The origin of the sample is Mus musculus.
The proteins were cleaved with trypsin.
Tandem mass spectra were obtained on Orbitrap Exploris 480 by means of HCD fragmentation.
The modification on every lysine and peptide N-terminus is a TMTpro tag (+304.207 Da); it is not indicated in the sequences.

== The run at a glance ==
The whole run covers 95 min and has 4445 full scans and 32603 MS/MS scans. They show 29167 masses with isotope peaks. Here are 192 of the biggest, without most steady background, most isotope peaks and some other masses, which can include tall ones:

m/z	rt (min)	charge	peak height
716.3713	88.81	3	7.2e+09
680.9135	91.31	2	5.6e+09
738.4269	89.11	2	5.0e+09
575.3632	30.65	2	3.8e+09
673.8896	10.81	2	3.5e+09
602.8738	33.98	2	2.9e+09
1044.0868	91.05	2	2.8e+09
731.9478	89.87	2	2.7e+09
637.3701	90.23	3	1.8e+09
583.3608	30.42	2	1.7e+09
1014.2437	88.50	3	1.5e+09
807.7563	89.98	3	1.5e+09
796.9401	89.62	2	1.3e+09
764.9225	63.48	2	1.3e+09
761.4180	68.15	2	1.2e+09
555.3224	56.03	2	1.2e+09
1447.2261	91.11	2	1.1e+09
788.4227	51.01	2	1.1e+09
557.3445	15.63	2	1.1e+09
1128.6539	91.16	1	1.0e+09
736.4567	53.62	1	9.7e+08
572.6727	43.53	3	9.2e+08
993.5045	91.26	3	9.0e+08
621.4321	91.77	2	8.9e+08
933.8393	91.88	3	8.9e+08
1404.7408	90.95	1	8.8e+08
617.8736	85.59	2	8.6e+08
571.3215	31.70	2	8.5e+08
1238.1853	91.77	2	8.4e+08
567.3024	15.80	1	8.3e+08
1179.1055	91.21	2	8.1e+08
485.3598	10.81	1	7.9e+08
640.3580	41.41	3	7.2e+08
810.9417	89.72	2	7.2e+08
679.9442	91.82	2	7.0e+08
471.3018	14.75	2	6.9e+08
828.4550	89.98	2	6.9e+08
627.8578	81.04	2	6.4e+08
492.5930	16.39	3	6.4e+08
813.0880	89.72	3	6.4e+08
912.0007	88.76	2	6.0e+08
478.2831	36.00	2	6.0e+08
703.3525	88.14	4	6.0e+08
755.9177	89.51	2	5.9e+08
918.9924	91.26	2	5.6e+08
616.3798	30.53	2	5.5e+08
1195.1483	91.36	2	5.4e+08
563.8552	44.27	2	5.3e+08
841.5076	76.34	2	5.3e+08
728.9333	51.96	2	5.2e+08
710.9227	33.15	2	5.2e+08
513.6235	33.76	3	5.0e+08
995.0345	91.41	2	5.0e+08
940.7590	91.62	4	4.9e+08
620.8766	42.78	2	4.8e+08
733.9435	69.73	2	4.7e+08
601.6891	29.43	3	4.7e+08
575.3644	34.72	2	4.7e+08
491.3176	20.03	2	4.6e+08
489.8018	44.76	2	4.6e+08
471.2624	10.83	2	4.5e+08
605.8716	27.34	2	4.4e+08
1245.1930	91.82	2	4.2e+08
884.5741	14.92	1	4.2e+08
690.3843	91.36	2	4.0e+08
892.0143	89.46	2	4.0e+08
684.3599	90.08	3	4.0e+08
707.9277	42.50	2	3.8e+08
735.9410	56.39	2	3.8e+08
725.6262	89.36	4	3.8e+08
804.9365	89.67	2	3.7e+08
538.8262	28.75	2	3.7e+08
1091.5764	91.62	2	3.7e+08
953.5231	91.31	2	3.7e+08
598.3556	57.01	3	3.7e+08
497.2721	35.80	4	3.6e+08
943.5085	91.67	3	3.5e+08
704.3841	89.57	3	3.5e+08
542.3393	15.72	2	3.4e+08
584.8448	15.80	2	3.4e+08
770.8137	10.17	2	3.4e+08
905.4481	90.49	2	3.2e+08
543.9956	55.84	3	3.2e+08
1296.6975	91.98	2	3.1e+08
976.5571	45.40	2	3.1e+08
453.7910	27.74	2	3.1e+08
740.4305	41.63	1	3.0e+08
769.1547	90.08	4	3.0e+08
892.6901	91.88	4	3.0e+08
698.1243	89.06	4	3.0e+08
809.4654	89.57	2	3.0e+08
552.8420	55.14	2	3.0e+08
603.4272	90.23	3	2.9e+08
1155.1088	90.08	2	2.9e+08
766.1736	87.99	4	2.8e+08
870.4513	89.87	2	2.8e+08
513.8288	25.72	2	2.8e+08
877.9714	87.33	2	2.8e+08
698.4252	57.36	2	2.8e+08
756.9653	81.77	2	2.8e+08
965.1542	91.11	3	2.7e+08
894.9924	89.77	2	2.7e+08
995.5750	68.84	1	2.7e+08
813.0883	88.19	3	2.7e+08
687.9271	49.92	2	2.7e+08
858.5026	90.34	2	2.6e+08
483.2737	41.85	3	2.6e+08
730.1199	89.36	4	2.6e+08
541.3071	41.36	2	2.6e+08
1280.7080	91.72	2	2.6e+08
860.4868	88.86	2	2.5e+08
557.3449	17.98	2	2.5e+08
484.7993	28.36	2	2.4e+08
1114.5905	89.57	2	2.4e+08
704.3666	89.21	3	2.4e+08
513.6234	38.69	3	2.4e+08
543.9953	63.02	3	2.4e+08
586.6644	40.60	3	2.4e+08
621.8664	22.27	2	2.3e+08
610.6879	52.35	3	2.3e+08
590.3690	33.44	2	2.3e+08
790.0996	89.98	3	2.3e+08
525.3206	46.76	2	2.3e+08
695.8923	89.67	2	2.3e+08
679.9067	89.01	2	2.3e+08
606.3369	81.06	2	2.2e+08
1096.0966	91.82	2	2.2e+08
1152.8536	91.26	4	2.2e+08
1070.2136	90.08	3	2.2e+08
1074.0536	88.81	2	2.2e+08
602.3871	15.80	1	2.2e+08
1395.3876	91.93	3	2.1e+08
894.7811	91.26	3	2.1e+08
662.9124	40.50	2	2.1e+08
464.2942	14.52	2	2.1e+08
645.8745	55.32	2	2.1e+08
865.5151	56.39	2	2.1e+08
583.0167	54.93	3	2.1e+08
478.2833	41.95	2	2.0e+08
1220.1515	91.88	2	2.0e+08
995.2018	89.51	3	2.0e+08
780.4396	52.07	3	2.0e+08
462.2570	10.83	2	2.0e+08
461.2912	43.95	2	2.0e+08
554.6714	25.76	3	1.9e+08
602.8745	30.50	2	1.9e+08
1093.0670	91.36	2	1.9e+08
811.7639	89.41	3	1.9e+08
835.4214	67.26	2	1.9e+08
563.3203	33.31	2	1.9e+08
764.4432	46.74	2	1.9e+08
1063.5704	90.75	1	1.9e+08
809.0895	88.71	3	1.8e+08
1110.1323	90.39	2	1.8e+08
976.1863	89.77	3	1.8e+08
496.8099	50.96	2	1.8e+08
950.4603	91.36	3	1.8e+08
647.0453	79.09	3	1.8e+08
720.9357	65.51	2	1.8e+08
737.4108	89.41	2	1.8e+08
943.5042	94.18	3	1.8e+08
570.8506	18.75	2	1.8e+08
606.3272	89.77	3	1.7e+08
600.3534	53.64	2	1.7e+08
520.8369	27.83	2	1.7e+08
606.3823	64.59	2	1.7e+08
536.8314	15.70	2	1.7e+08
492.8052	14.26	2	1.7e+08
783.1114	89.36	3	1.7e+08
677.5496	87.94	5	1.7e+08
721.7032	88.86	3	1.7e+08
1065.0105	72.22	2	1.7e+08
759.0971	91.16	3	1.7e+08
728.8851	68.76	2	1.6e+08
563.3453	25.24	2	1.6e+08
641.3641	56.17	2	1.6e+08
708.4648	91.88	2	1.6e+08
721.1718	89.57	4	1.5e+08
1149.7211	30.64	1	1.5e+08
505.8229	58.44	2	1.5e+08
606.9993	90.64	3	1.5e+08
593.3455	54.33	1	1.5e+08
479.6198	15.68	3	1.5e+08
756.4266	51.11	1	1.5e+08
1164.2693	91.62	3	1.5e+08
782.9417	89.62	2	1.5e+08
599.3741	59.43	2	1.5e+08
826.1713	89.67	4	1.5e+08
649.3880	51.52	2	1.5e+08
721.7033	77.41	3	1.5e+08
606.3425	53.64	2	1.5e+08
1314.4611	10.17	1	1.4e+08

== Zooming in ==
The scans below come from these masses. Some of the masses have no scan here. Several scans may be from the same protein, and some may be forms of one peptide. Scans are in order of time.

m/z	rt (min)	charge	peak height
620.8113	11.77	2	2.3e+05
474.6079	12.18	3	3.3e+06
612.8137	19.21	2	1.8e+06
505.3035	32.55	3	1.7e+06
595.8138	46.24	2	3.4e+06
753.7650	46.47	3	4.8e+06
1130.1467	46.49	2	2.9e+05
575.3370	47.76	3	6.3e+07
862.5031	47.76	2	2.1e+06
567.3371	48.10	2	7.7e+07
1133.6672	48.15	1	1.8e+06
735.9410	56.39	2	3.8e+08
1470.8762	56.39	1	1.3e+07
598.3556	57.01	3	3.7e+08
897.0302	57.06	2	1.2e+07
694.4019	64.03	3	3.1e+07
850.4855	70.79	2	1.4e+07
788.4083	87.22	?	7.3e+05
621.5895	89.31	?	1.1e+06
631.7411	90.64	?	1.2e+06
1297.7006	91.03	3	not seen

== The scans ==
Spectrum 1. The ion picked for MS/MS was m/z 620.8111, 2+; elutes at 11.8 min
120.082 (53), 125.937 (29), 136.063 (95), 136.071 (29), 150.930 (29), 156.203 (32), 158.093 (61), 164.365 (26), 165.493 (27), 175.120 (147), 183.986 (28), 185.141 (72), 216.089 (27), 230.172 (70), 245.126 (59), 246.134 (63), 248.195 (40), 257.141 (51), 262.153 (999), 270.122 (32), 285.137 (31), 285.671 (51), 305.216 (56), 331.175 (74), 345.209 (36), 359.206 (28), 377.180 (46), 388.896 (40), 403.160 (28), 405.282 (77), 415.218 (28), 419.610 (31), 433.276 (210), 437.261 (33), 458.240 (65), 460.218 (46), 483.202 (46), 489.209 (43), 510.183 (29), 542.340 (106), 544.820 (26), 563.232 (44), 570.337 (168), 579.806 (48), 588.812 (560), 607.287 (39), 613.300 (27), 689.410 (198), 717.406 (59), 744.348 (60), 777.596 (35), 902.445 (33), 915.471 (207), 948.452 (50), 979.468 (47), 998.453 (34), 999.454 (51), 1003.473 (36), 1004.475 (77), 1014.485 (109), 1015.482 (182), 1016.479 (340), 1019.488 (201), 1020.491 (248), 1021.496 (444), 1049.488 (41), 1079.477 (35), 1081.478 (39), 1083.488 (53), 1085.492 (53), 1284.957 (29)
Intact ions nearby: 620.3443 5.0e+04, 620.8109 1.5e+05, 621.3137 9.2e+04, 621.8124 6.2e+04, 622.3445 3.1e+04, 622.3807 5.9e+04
Candidate: QHFM[+15.9949]DSR, probability 99%
Source protein: Mitochondrial Rho GTPase 1 (Rhot1, Q8BG51)
Explained peaks:
  175.120 y1
  262.153 y2
  377.180 y3
  433.276 b1
  570.337 b2
  717.406 b3
  979.468 b5
  158.093 y1-NH3
  245.126 y2-NH3
  460.218 y4-CH4SO
  607.287 y5-CH4SO
  744.348 y6-CH4SO
  915.471 b5-CH4SO
  405.282 a1
  542.340 a2
  689.410 a3
  588.812 prec-CH4SO++
  120.082 Imm-F
  305.216 tag ion

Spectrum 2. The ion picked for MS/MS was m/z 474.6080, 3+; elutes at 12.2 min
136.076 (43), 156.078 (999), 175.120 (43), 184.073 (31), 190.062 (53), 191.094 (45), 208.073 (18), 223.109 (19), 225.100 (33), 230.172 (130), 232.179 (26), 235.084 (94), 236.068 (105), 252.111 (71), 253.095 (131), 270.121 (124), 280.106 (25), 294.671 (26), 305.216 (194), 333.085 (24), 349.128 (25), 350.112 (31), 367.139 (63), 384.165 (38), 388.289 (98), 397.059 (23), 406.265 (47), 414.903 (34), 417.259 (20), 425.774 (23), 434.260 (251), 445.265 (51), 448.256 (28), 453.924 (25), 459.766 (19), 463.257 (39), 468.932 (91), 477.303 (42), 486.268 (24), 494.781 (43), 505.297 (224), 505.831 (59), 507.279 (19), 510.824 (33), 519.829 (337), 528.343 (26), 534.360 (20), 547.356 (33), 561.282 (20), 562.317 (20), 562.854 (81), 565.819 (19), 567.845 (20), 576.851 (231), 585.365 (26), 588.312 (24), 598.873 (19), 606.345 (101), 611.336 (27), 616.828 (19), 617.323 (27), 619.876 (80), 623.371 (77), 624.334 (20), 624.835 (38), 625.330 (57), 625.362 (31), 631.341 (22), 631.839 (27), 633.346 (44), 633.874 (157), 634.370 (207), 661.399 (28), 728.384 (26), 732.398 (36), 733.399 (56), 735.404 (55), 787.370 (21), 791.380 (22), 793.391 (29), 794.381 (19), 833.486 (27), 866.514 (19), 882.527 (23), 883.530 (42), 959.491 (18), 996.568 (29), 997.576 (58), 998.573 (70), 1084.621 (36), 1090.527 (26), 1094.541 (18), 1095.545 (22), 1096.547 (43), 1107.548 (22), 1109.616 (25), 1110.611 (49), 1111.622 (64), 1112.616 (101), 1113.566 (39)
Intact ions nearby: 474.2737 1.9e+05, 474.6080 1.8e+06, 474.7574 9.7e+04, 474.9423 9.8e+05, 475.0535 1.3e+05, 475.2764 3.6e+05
Candidate: EATKNNH, probability 99%
Source protein: Serine/threonine-protein kinase PAK 1 (Pak1, O88643)
Explained peaks:
  156.078 y1
  270.121 y2
  384.165 y3
  494.781 y6++
  434.260 b1
  505.297 b2
  606.345 b3
  519.829 b4++
  576.851 b5++
  633.874 b6++
  252.111 y2-H2O
  253.095 y2-NH3
  367.139 y3-NH3
  184.073 y3-NH3++
  486.268 y6-NH3++
  510.824 b4-H2O++
  567.845 b5-H2O++
  625.362 b6-NH3++
  406.265 a1
  477.303 a2
  468.932 prec-NH3+++
  534.360 int TK
  547.356 int KN
  661.399 int KNN
  305.216 tag ion
  634.370 b6++ iso1

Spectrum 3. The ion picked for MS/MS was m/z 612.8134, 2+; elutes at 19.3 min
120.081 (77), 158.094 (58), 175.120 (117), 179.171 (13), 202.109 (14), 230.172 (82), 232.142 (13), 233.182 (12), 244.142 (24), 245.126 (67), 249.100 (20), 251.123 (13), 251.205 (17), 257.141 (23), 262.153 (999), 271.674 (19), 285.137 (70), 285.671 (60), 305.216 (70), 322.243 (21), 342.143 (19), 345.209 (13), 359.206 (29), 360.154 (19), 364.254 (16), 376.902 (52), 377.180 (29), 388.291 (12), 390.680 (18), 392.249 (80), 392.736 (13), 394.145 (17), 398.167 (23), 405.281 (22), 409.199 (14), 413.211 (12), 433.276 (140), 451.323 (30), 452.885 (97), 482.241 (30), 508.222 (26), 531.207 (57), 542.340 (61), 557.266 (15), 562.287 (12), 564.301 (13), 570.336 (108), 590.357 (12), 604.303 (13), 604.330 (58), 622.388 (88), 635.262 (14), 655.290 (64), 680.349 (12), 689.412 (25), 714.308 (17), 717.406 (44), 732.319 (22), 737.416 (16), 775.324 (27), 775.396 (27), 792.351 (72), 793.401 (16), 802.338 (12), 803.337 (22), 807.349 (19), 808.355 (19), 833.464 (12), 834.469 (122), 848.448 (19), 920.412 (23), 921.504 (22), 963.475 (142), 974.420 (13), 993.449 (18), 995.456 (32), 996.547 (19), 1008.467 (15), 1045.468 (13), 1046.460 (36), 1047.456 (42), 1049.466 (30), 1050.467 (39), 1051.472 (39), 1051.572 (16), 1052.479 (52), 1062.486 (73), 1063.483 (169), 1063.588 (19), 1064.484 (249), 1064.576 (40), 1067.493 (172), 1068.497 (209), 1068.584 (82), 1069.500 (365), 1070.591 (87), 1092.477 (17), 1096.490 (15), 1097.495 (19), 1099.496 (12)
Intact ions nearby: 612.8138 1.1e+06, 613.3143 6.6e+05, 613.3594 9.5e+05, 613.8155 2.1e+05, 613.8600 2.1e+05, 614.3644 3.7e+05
Compared with scan 1, this peptide measures about 16.00 Da lighter. Recurring here: that scan's b1, b2, b3, y1, y2 and y3. Shifted by that mass: that scan's b5 to 963.475.
Candidate: QHFMDSR, probability 99%
Source protein: Mitochondrial Rho GTPase 1 (Rhot1, Q8BG51)
Explained peaks:
  175.120 y1
  262.153 y2
  377.180 y3
  508.222 y4
  655.290 y5
  792.351 y6
  433.276 b1
  570.336 b2
  717.406 b3
  848.448 b4
  963.475 b5
  482.241 b5++
  158.094 y1-NH3
  244.142 y2-H2O
  245.126 y2-NH3
  360.154 y3-NH3
  775.324 y6-NH3
  405.281 a1
  542.340 a2
  689.412 a3
  604.303 prec-NH3++
  394.145 int FMD
  531.207 int HFMD
  120.081 Imm-F
  305.216 tag ion

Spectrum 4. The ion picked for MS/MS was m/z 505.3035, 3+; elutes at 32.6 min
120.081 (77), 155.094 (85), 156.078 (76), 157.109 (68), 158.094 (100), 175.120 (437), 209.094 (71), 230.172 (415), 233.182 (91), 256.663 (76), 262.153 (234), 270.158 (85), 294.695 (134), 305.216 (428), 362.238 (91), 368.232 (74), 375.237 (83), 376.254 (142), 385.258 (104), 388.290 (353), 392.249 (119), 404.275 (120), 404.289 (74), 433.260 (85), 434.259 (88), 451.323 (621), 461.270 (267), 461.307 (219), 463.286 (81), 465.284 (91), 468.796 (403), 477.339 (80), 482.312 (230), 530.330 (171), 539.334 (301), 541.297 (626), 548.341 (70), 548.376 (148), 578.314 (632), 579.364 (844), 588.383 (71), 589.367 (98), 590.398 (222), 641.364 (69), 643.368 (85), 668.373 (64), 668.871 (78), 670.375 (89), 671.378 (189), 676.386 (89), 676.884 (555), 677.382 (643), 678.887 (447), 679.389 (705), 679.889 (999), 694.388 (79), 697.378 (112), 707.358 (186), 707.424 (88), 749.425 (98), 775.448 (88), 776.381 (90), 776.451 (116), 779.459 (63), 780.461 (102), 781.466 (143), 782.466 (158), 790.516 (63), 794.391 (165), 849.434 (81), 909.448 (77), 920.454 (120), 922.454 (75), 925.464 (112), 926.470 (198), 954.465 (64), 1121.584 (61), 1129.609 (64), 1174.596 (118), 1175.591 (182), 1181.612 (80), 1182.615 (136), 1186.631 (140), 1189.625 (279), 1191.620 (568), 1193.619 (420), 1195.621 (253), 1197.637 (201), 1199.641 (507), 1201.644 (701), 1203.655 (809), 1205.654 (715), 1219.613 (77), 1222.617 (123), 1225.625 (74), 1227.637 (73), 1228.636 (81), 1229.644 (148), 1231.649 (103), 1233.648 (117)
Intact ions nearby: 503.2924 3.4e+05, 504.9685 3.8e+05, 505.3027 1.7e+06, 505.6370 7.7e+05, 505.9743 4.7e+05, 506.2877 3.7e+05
Candidate: ASDESLRK, probability 90%
Source protein: Sodium-dependent phosphate transporter 2 (Slc20a2, Q80UP8)
Explained peaks:
  451.323 y1
  404.275 y4++
  468.796 y5++
  376.254 b1
  463.286 b2
  578.314 b3
  707.358 b4
  794.391 b5
  590.398 y2-NH3
  790.516 y4-NH3
  776.381 b5-H2O
  305.216 tag ion

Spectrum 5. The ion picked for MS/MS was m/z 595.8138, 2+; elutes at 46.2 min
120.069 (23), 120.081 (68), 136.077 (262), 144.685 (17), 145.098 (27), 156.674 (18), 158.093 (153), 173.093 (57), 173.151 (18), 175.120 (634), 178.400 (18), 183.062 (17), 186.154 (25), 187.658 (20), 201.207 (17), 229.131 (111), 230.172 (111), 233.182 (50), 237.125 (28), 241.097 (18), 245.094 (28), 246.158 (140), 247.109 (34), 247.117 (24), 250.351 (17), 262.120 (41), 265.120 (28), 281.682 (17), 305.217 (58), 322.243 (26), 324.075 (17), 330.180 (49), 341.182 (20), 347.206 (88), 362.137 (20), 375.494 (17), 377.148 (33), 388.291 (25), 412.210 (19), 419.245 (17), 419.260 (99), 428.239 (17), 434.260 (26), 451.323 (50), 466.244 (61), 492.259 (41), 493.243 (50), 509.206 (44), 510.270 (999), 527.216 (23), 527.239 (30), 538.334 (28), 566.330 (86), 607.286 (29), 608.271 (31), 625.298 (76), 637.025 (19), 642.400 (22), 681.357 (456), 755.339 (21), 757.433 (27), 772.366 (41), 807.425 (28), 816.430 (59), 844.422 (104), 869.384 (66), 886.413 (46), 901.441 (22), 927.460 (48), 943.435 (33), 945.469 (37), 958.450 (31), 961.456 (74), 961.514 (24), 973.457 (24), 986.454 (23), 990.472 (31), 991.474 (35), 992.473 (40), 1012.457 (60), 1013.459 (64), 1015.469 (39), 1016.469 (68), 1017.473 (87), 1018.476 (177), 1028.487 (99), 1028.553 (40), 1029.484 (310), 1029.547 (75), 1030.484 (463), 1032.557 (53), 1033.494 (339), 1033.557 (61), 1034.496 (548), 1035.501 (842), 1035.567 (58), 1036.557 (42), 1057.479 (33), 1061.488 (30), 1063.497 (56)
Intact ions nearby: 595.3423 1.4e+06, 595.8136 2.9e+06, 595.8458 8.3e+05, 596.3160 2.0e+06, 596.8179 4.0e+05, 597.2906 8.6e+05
Candidate: NFDYTAR, probability 99%
Source protein: ATP-dependent RNA helicase DHX29 (Dhx29, Q6PGC1)
Explained peaks:
  175.120 y1
  246.158 y2
  347.206 y3
  510.270 y4
  625.298 y5
  772.366 y6
  419.260 b1
  566.330 b2
  681.357 b3
  844.422 b4
  945.469 b5
  158.093 y1-NH3
  229.131 y2-NH3
  330.180 y3-NH3
  492.259 y4-H2O
  493.243 y4-NH3
  607.286 y5-H2O
  608.271 y5-NH3
  755.339 y6-NH3
  927.460 b5-H2O
  538.334 a2
  816.430 a4
  145.098 int TA-CO
  173.093 int TA
  237.125 int YT-CO
  247.109 int YT-H2O
  265.120 int YT
  527.216 int FDYT
  120.081 Imm-F
  136.077 Imm-Y
  305.217 tag ion

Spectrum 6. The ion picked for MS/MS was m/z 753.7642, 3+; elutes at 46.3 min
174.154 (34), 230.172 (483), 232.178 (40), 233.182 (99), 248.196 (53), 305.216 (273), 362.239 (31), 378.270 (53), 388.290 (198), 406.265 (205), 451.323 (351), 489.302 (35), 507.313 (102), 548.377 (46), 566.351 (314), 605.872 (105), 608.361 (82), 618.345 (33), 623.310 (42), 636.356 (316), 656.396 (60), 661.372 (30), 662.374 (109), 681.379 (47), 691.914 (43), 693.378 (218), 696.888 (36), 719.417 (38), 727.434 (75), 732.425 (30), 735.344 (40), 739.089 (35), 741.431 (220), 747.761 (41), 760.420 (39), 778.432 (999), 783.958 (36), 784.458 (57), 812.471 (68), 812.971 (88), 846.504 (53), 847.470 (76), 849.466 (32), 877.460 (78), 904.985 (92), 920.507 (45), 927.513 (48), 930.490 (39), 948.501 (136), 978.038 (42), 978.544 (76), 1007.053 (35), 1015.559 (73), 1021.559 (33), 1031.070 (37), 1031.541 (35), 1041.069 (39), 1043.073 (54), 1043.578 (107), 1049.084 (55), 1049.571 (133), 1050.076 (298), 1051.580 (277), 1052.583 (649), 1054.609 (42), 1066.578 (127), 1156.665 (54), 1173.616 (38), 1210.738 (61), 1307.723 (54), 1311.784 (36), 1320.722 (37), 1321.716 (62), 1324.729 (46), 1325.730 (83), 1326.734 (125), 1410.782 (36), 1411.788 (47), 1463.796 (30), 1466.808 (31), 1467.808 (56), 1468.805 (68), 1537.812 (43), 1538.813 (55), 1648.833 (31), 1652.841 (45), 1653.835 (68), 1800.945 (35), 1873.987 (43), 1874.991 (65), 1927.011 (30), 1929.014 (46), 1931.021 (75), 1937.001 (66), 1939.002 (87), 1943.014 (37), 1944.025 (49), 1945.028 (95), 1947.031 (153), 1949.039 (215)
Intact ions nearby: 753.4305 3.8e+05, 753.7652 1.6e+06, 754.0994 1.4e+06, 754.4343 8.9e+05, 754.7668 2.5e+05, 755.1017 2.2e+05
Candidate: TTEGPSATKPDDK, probability 99%
Source protein: Microtubule-associated protein 6 (Map6, Q7TSJ2)
Explained peaks:
  451.323 y1
  566.351 y2
  681.379 y3
  778.432 y4
  1210.738 y5
  605.872 y5++
  1311.784 y6
  656.396 y6++
  691.914 y7++
  783.958 y9++
  812.471 y10++
  927.513 y12++
  406.265 b1
  507.313 b2
  636.356 b3
  693.378 b4
  877.460 b6
  948.501 b7
  741.431 b9++
  847.470 b11++
  904.985 b12++
  760.420 y4-H2O
  489.302 b2-H2O
  618.345 b3-H2O
  930.490 b7-H2O
  1031.541 b8-H2O
  732.425 b9-H2O++
  378.270 a1
  608.361 a3
  849.466 a6
  920.507 a7
  747.761 prec-H2O+++
  305.216 tag ion
  784.458 y9++ iso1
  812.971 y10++ iso1

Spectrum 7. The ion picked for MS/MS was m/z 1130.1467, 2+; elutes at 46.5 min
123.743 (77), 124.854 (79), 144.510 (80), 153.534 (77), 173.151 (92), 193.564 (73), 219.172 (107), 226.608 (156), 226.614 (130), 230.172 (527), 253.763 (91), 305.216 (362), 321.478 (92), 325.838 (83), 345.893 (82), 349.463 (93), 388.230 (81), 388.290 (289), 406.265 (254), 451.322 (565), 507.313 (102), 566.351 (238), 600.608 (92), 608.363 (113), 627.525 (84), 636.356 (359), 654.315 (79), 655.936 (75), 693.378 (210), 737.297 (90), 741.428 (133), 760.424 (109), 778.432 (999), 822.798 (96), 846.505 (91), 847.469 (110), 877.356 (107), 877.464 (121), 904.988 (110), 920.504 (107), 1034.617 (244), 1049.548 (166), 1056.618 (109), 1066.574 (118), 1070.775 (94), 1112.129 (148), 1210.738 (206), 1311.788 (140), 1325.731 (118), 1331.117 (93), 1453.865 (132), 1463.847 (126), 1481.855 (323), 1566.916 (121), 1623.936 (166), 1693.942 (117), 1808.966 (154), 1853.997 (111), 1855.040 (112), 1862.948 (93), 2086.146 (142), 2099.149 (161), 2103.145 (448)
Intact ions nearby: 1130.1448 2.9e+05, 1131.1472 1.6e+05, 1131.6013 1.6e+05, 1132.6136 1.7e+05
Same neutral mass as scan 6, at another charge and at about the same time. Recurring here: scan 6's b9++, b11++, b12++, y1, y2, y4, y5 and y6.
Candidate: TTEGPSATKPDDK, probability 99%
Source protein: Microtubule-associated protein 6 (Map6, Q7TSJ2)
Explained peaks:
  451.322 y1
  566.351 y2
  778.432 y4
  1210.738 y5
  1311.788 y6
  1566.916 y9
  1623.936 y10
  406.265 b1
  507.313 b2
  636.356 b3
  693.378 b4
  877.464 b6
  1049.548 b8
  1481.855 b9
  741.428 b9++
  1693.942 b11
  847.469 b11++
  1808.966 b12
  904.988 b12++
  760.424 y4-H2O
  1463.847 b9-H2O
  608.363 a3
  1453.865 a9
  305.216 tag ion

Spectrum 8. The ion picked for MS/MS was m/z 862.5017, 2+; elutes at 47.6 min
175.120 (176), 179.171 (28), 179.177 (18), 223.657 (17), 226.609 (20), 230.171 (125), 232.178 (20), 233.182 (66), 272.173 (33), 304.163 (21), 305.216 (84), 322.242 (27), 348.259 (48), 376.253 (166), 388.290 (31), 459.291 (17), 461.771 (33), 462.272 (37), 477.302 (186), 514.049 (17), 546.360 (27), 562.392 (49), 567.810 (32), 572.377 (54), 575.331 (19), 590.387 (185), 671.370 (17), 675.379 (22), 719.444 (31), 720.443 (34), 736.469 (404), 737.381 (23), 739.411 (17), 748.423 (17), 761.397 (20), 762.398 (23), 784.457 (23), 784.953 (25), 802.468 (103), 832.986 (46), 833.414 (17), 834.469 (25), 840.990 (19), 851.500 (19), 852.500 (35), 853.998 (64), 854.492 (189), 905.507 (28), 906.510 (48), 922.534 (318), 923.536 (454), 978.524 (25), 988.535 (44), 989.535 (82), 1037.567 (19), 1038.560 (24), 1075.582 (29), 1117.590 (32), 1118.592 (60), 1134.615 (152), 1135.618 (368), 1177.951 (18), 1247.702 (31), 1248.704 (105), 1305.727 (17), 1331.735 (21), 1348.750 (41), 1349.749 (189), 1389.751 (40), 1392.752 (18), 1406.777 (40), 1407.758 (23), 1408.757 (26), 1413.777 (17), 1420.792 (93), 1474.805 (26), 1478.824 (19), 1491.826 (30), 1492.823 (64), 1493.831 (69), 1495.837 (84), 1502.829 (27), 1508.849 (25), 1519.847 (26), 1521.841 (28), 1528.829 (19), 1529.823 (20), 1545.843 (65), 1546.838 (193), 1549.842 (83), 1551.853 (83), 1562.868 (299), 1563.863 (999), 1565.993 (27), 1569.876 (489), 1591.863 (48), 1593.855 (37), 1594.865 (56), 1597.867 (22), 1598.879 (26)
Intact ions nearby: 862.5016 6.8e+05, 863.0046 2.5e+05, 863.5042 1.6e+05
Candidate: ATLPDADKER, probability 99%
Source protein: Alpha-actinin-1 (Actn1, Q7TPR4)
Explained peaks:
  175.120 y1
  304.163 y2
  736.469 y3
  851.500 y4
  922.534 y5
  461.771 y5++
  1037.567 y6
  1134.615 y7
  567.810 y7++
  1247.702 y8
  1348.750 y9
  376.253 b1
  477.302 b2
  590.387 b3
  802.468 b5
  988.535 b7
  719.444 y3-NH3
  834.469 y4-NH3
  905.507 y5-NH3
  1117.590 y7-NH3
  459.291 b2-H2O
  572.377 b3-H2O
  784.457 b5-H2O
  348.259 a1
  562.392 a3
  748.423 int ADKE
  305.216 tag ion
  462.272 y5++ iso1

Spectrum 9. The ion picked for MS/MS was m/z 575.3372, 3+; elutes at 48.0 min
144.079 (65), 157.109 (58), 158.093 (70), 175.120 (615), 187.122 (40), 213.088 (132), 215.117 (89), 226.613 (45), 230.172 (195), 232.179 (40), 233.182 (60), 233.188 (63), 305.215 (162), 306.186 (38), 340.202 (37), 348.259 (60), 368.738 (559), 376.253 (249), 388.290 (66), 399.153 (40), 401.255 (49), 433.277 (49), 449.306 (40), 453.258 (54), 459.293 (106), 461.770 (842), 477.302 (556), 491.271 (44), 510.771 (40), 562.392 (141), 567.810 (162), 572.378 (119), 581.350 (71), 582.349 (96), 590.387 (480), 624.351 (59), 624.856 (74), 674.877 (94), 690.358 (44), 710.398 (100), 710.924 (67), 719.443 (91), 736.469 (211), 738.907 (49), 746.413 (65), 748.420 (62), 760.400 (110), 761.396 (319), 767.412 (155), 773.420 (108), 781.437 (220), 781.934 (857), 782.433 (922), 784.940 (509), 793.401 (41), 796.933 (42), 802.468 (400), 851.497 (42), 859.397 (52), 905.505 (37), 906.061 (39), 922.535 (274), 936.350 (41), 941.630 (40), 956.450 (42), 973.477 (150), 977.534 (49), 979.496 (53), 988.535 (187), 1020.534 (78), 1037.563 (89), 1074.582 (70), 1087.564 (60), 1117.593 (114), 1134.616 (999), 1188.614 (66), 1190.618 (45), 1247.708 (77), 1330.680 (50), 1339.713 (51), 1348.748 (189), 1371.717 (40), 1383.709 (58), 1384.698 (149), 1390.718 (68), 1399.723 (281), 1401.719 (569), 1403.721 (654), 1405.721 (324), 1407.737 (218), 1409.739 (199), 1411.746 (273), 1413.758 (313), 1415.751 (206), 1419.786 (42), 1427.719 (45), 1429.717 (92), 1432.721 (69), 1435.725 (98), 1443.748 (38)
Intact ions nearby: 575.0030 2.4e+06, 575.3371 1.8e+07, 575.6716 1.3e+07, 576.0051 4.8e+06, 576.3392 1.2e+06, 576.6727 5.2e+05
The same neutral mass as scan 8, at another charge and at about the same time. The peaks in common include that scan's y4, y5, y5++, y6, y7, y7++, y8 and y9.
Candidate: ATLPDADKER, probability 99%
Source protein: Alpha-actinin-1 (Actn1, Q7TPR4)
Explained peaks:
  175.120 y1
  736.469 y3
  368.738 y3++
  851.497 y4
  922.535 y5
  461.770 y5++
  1037.563 y6
  1134.616 y7
  567.810 y7++
  1247.708 y8
  624.351 y8++
  1348.748 y9
  674.877 y9++
  376.253 b1
  477.302 b2
  590.387 b3
  802.468 b5
  988.535 b7
  710.924 b8++
  157.109 y1-H2O
  158.093 y1-NH3
  719.443 y3-NH3
  905.505 y5-NH3
  453.258 y5-NH3++
  1020.534 y6-NH3
  510.771 y6-NH3++
  1117.593 y7-NH3
  459.293 b2-H2O
  572.378 b3-H2O
  348.259 a1
  449.306 a2
  562.392 a3
  213.088 int PD
  399.153 int PDAD
  748.420 int ADKE
  305.215 tag ion
  624.856 y8++ iso1

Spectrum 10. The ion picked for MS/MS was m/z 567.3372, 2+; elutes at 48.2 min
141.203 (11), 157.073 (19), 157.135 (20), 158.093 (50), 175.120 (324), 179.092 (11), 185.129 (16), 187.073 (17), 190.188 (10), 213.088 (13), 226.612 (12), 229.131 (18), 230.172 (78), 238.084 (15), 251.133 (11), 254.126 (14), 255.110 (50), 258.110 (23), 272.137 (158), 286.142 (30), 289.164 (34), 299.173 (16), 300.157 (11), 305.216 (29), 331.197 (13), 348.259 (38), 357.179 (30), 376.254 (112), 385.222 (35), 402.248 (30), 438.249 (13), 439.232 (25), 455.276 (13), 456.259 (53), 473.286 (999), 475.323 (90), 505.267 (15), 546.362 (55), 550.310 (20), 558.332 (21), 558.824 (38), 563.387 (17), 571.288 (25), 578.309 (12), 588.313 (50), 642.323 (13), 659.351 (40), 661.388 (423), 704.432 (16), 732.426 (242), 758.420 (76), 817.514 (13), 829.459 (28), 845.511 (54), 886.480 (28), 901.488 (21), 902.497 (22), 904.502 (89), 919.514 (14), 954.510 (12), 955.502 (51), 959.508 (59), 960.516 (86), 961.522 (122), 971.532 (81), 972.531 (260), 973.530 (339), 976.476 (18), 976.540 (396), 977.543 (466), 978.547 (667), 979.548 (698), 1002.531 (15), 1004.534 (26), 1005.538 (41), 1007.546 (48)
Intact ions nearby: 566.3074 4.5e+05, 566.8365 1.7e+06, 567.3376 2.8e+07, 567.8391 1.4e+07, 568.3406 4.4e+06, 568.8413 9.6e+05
Candidate: AVADALNR, probability 99%
Source protein: Microtubule-associated protein 6 (Map6, Q7TSJ2)
Explained peaks:
  175.120 y1
  289.164 y2
  402.248 y3
  473.286 y4
  588.313 y5
  659.351 y6
  758.420 y7
  376.254 b1
  475.323 b2
  546.362 b3
  661.388 b4
  732.426 b5
  845.511 b6
  158.093 y1-NH3
  272.137 y2-NH3
  385.222 y3-NH3
  455.276 y4-H2O
  456.259 y4-NH3
  571.288 y5-NH3
  642.323 y6-NH3
  348.259 a1
  704.432 a5
  817.514 a6
  558.332 prec-H2O++
  558.824 prec-NH3++
  157.135 int AL-CO
  185.129 int AL
  187.073 int AD
  258.110 int ADA
  286.142 int VAD
  299.173 int ALN
  300.157 int DAL
  357.179 int VADA
  305.216 tag ion

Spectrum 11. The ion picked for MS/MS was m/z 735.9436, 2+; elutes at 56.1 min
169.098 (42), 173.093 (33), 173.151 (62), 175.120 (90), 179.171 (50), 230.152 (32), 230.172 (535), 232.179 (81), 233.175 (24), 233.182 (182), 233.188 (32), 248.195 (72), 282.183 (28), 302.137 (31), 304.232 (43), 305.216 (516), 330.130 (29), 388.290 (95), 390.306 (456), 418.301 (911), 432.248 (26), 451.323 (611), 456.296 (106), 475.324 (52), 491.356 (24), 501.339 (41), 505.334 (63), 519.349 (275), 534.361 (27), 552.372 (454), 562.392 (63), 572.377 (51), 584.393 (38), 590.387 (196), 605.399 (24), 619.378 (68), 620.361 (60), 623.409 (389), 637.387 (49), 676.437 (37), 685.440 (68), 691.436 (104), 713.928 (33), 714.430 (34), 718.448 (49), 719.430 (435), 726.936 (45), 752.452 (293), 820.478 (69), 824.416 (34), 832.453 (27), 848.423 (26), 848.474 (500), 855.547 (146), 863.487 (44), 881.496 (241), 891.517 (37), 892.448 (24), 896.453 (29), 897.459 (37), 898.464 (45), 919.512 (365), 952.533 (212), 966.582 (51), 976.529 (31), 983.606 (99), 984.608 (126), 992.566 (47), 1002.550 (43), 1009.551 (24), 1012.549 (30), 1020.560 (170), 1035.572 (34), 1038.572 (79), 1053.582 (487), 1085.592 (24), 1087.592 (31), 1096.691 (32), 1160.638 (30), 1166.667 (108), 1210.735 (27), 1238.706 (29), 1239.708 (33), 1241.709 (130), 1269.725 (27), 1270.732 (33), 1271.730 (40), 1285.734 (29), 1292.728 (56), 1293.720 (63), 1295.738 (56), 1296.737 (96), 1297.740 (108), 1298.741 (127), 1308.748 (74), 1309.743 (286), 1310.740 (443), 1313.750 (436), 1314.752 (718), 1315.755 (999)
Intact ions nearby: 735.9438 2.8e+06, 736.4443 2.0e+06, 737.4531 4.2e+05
Candidate: ITAEEATK, probability 99%
Source protein: X-ray repair cross-complementing protein 5 (Xrcc5, P27641) (or a close relative)
Explained peaks:
  451.323 y1
  552.372 y2
  623.409 y3
  752.452 y4
  881.496 y5
  952.533 y6
  1053.582 y7
  418.301 b1
  519.349 b2
  590.387 b3
  719.430 b4
  848.474 b5
  919.512 b6
  1020.560 b7
  534.361 y2-H2O
  605.399 y3-H2O
  863.487 y5-H2O
  432.248 y5-H2O++
  1035.572 y7-H2O
  501.339 b2-H2O
  572.377 b3-H2O
  1002.550 b7-H2O
  390.306 a1
  491.356 a2
  562.392 a3
  691.436 a4
  820.478 a5
  891.517 a6
  992.566 a7
  726.936 prec-H2O++
  173.093 int TA
  302.137 int TAE
  330.130 int AEE
  305.216 tag ion

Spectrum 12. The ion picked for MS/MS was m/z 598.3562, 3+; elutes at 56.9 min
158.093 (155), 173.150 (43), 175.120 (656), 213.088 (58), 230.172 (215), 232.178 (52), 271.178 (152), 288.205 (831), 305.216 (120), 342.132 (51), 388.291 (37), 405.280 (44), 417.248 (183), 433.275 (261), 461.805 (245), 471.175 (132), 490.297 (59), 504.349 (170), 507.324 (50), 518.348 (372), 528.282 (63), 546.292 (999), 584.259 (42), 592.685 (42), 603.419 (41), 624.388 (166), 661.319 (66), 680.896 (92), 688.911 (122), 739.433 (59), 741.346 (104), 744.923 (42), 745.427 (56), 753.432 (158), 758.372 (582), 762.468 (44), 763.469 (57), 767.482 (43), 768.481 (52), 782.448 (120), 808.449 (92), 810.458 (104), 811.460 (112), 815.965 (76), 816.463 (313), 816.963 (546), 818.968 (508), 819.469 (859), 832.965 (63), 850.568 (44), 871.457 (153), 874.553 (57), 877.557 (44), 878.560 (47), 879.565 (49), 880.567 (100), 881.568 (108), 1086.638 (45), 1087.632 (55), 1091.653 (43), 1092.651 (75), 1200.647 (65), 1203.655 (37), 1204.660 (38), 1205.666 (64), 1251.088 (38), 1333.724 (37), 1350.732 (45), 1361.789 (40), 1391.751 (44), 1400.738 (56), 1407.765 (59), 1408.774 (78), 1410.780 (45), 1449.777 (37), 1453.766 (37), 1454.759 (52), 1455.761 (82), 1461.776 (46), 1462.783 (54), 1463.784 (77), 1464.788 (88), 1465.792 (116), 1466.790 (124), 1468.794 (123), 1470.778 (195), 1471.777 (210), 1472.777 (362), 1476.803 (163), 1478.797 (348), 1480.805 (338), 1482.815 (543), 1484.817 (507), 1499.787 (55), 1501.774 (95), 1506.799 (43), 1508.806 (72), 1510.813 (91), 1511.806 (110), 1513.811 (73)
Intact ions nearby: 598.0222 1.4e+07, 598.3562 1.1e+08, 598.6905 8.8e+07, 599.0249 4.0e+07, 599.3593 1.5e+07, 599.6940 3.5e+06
Candidate: QGKIPDEELR, probability 99%
Source protein: Endophilin-A1 (Sh3gl2, Q62420) (or a close relative)
Explained peaks:
  175.120 y1
  288.205 y2
  417.248 y3
  546.292 y4
  661.319 y5
  758.372 y6
  871.457 y7
  680.896 y9++
  433.275 b1
  490.297 b2
  461.805 b3++
  518.348 b4++
  624.388 b6++
  688.911 b7++
  753.432 b8++
  158.093 y1-NH3
  271.178 y2-NH3
  528.282 y4-H2O
  741.346 y6-NH3
  744.923 b8-NH3++
  405.280 a1
  592.685 prec-NH3+++
  342.132 int PDE
  471.175 int PDEE
  584.259 int PDEEL
  603.419 int GKI
  305.216 tag ion
  745.427 b8-NH3++ iso1

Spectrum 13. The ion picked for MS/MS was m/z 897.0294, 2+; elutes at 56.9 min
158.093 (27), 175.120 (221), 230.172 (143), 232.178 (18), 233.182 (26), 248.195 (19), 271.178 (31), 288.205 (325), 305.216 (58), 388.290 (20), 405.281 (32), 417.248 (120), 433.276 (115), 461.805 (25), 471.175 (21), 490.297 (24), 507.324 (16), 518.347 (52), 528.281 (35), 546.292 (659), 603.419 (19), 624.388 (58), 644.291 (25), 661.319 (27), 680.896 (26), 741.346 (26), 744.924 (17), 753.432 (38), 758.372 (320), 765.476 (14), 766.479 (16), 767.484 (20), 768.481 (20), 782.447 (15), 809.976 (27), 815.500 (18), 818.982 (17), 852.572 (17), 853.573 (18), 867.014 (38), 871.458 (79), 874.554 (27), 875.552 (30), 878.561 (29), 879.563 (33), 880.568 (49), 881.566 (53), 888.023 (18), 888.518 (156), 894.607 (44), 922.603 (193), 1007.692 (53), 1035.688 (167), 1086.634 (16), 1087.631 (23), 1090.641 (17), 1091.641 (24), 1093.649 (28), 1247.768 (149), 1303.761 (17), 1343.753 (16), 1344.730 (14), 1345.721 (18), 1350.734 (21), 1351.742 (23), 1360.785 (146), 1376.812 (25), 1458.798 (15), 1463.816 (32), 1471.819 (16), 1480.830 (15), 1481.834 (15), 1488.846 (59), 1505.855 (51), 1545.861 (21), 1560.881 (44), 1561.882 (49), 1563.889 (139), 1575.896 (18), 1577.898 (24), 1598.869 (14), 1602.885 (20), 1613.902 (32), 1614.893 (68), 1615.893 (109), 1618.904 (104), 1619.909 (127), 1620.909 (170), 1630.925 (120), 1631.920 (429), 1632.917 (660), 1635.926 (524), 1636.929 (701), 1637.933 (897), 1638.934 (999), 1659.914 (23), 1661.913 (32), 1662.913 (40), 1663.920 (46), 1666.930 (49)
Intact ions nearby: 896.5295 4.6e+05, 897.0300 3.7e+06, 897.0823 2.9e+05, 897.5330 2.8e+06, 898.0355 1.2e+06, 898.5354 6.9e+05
Same neutral mass as scan 12, in a different charge state and at about the same time. The peaks in common include scan 12's y1, y2, y3, y4, y5, y6, y7 and y9++.
Candidate: QGKIPDEELR, probability 99%
Source protein: Endophilin-A1 (Sh3gl2, Q62420) (or a close relative)
Explained peaks:
  175.120 y1
  288.205 y2
  417.248 y3
  546.292 y4
  661.319 y5
  758.372 y6
  871.458 y7
  1303.761 y8
  1360.785 y9
  680.896 y9++
  433.276 b1
  490.297 b2
  922.603 b3
  1035.688 b4
  1247.768 b6
  624.388 b6++
  1376.812 b7
  1505.855 b8
  753.432 b8++
  809.976 b9++
  158.093 y1-NH3
  271.178 y2-NH3
  528.281 y4-H2O
  644.291 y5-NH3
  741.346 y6-NH3
  1343.753 y9-NH3
  744.924 b8-NH3++
  405.281 a1
  894.607 a3
  1007.692 a4
  888.023 prec-H2O++
  888.518 prec-NH3++
  471.175 int PDEE
  603.419 int GKI
  305.216 tag ion

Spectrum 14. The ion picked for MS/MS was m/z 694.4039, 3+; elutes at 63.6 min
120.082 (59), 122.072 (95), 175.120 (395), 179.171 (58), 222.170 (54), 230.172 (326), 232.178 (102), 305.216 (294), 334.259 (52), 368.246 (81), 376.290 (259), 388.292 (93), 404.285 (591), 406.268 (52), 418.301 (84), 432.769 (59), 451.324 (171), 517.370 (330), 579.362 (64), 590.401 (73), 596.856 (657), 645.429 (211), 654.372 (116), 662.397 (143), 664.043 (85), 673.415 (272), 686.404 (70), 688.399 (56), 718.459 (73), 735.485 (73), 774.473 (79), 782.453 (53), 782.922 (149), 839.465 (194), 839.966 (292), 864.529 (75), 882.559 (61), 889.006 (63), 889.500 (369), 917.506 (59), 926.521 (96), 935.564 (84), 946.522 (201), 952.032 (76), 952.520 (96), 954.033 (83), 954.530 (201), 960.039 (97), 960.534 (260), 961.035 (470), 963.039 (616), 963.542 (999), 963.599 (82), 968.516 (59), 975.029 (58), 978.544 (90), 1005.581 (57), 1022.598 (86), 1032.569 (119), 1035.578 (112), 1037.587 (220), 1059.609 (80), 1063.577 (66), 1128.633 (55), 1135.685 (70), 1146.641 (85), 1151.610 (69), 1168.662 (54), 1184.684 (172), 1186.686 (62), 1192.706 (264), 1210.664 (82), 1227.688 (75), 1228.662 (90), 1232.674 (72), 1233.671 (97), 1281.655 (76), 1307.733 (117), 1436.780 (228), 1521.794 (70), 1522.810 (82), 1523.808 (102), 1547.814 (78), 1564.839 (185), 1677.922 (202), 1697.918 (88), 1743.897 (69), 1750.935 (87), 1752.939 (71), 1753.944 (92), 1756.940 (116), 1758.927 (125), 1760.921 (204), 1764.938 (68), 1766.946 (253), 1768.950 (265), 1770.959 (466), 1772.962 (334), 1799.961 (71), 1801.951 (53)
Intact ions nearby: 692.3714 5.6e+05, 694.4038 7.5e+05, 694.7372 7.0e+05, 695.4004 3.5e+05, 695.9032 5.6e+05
Candidate: VIQEDGLSAEQKR, probability 99%
Source protein: Dynein axonemal assembly factor 9 (Dnaaf9, Q7TT23)
Explained peaks:
  175.120 y1
  735.485 y3
  368.246 y3++
  864.529 y4
  432.769 y4++
  935.564 y5
  1022.598 y6
  1135.685 y7
  1192.706 y8
  596.856 y8++
  1307.733 y9
  654.372 y9++
  1436.780 y10
  1564.839 y11
  782.922 y11++
  1677.922 y12
  839.465 y12++
  404.285 b1
  517.370 b2
  645.429 b3
  774.473 b4
  889.500 b5
  946.522 b6
  1059.609 b7
  1146.641 b8
  590.401 y2-NH3
  718.459 y3-NH3
  1005.581 y6-NH3
  1547.814 y11-NH3
  1128.633 b8-H2O
  376.290 a1
  688.399 prec-H2O+++
  305.216 tag ion
  839.966 y12++ iso1

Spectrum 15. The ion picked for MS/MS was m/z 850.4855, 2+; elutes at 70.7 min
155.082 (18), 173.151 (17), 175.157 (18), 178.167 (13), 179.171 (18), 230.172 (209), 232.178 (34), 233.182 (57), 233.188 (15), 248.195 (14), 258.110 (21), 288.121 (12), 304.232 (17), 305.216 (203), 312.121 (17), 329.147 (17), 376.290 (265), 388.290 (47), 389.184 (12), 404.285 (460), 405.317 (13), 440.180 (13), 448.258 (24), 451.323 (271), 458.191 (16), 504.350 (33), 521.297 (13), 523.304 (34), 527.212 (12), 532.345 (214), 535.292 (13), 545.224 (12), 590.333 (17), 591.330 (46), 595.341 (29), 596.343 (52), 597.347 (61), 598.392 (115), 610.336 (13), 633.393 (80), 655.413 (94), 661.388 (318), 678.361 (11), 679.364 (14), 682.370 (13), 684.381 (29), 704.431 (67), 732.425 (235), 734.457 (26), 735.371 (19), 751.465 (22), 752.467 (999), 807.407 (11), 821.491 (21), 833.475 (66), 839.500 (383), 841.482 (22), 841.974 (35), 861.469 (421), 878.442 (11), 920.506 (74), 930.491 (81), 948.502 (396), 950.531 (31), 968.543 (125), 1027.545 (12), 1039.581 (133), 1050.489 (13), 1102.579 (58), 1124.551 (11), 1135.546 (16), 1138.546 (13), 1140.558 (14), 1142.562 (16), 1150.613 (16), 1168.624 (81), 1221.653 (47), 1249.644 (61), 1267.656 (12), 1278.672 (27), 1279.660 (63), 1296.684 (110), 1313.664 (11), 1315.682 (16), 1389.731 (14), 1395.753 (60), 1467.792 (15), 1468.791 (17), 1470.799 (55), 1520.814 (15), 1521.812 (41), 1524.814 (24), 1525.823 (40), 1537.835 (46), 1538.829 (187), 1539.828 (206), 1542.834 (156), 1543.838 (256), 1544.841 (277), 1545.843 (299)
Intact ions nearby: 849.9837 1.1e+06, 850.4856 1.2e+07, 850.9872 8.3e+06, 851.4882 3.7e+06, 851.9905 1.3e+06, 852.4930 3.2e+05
Candidate: VQEAESPGFK, probability 99%
Source protein: Sodium-dependent phosphate transporter 2 (Slc20a2, Q80UP8)
Explained peaks:
  451.323 y1
  598.392 y2
  655.413 y3
  752.467 y4
  839.500 y5
  968.543 y6
  1039.581 y7
  1168.624 y8
  1296.684 y9
  404.285 b1
  532.345 b2
  661.388 b3
  732.425 b4
  861.469 b5
  948.502 b6
  1102.579 b8
  1249.644 b9
  734.457 y4-H2O
  821.491 y5-H2O
  950.531 y6-H2O
  1150.613 y8-H2O
  1278.672 y9-H2O
  1279.660 y9-NH3
  930.491 b6-H2O
  1027.545 b7-H2O
  376.290 a1
  504.350 a2
  633.393 a3
  704.431 a4
  833.475 a5
  920.506 a6
  1221.653 a9
  841.482 prec-H2O++
  841.974 prec-NH3++
  155.082 int PG
  258.110 int QE
  288.121 int AES
  329.147 int QEA
  389.184 int SPGF
  458.191 int QEAE
  305.216 tag ion

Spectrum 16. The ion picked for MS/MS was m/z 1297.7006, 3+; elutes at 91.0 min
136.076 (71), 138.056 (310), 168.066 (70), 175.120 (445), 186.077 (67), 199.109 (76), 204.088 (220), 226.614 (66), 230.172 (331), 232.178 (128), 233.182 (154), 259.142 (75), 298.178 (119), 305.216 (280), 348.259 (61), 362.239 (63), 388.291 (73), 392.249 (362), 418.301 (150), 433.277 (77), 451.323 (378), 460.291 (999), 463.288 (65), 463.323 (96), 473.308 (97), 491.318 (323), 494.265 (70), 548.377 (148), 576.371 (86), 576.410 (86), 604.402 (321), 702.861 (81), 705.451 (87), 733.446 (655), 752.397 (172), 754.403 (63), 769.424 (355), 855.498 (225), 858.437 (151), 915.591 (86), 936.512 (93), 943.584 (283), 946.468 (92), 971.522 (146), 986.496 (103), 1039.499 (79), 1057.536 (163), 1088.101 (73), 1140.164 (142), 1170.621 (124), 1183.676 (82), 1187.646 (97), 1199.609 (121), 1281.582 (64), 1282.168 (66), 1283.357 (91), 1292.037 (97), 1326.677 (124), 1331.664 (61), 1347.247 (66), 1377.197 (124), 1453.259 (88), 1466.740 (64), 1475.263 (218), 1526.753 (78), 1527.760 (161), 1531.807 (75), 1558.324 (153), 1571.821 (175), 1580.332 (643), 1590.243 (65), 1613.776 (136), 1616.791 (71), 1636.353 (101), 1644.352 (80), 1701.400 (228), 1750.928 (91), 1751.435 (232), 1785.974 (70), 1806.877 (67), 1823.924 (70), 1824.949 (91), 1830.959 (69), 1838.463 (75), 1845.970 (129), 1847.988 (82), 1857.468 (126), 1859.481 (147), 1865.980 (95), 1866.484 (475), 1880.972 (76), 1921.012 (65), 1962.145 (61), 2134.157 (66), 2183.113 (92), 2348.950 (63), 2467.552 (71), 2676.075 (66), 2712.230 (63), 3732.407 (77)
Candidate: SVIEPLPVTPTRDVATSPISPTENNTTPPDALTR, probability 90%
Source protein: Serine/threonine-protein kinase PAK 1 (Pak1, O88643)
Explained peaks:
  175.120 y1
  460.291 y4
  769.424 y7
  971.522 y9
  1199.609 y11
  1526.753 y14
  1613.776 y15
  1823.924 y17
  1644.352 y31++
  392.249 b1
  491.318 b2
  604.402 b3
  733.446 b4
  943.584 b6
  855.498 b13++
  259.142 y2-NH3
  752.397 y7-NH3
  473.308 b2-H2O
  463.323 a2
  576.410 a3
  705.451 a4
  915.591 a6
  1292.037 prec-NH3+++
  298.178 int PVT
  494.265 int PPDAL
  305.216 tag ion

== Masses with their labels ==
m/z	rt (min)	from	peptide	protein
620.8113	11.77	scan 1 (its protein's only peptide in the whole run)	QHFM[+15.9949]DSR	Rhot1 (rests on one peptide)
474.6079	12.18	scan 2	EATKNNH	Pak1
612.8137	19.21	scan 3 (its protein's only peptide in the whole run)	QHFMDSR	Rhot1 (rests on one peptide)
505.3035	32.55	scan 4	ASDESLRK	Slc20a2
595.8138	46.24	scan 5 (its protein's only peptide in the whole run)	NFDYTAR	Dhx29 (rests on one peptide)
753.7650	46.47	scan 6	TTEGPSATKPDDK	Map6
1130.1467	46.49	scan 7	TTEGPSATKPDDK	Map6
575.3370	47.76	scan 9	ATLPDADKER	Actn1
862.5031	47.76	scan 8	ATLPDADKER	Actn1
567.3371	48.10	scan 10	AVADALNR	Map6
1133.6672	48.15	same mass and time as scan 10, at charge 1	AVADALNR	Map6
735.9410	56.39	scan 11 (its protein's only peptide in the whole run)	ITAEEATK	Xrcc5 (or a close relative) (rests on one peptide)
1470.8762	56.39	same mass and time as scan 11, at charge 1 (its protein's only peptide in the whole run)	ITAEEATK	Xrcc5 (or a close relative) (rests on one peptide)
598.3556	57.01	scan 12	QGKIPDEELR	Sh3gl2 (or a close relative)
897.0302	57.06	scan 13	QGKIPDEELR	Sh3gl2 (or a close relative)
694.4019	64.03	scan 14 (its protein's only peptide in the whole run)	VIQEDGLSAEQKR	Dnaaf9 (rests on one peptide)
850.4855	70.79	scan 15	VQEAESPGFK	Slc20a2
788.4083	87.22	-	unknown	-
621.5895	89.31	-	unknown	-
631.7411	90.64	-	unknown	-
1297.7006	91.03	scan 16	SVIEPLPVTPTRDVATSPISPTENNTTPPDALTR	Pak1

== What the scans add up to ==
- Scans 2 and 16: 2 peptides of Serine/threonine-protein kinase PAK 1 (Pak1, O88643). These scans cover residues 204-237 and 539-545 of its 545 residues.
- Scans 4 and 15: 2 peptides of Sodium-dependent phosphate transporter 2 (Slc20a2, Q80UP8). These scans cover residues 255-272 of its 656 residues.
- Scans 6, 7 and 10: 2 peptides of Microtubule-associated protein 6 (Map6, Q7TSJ2). These scans cover residues 409-416 and 541-553 of its 906 residues.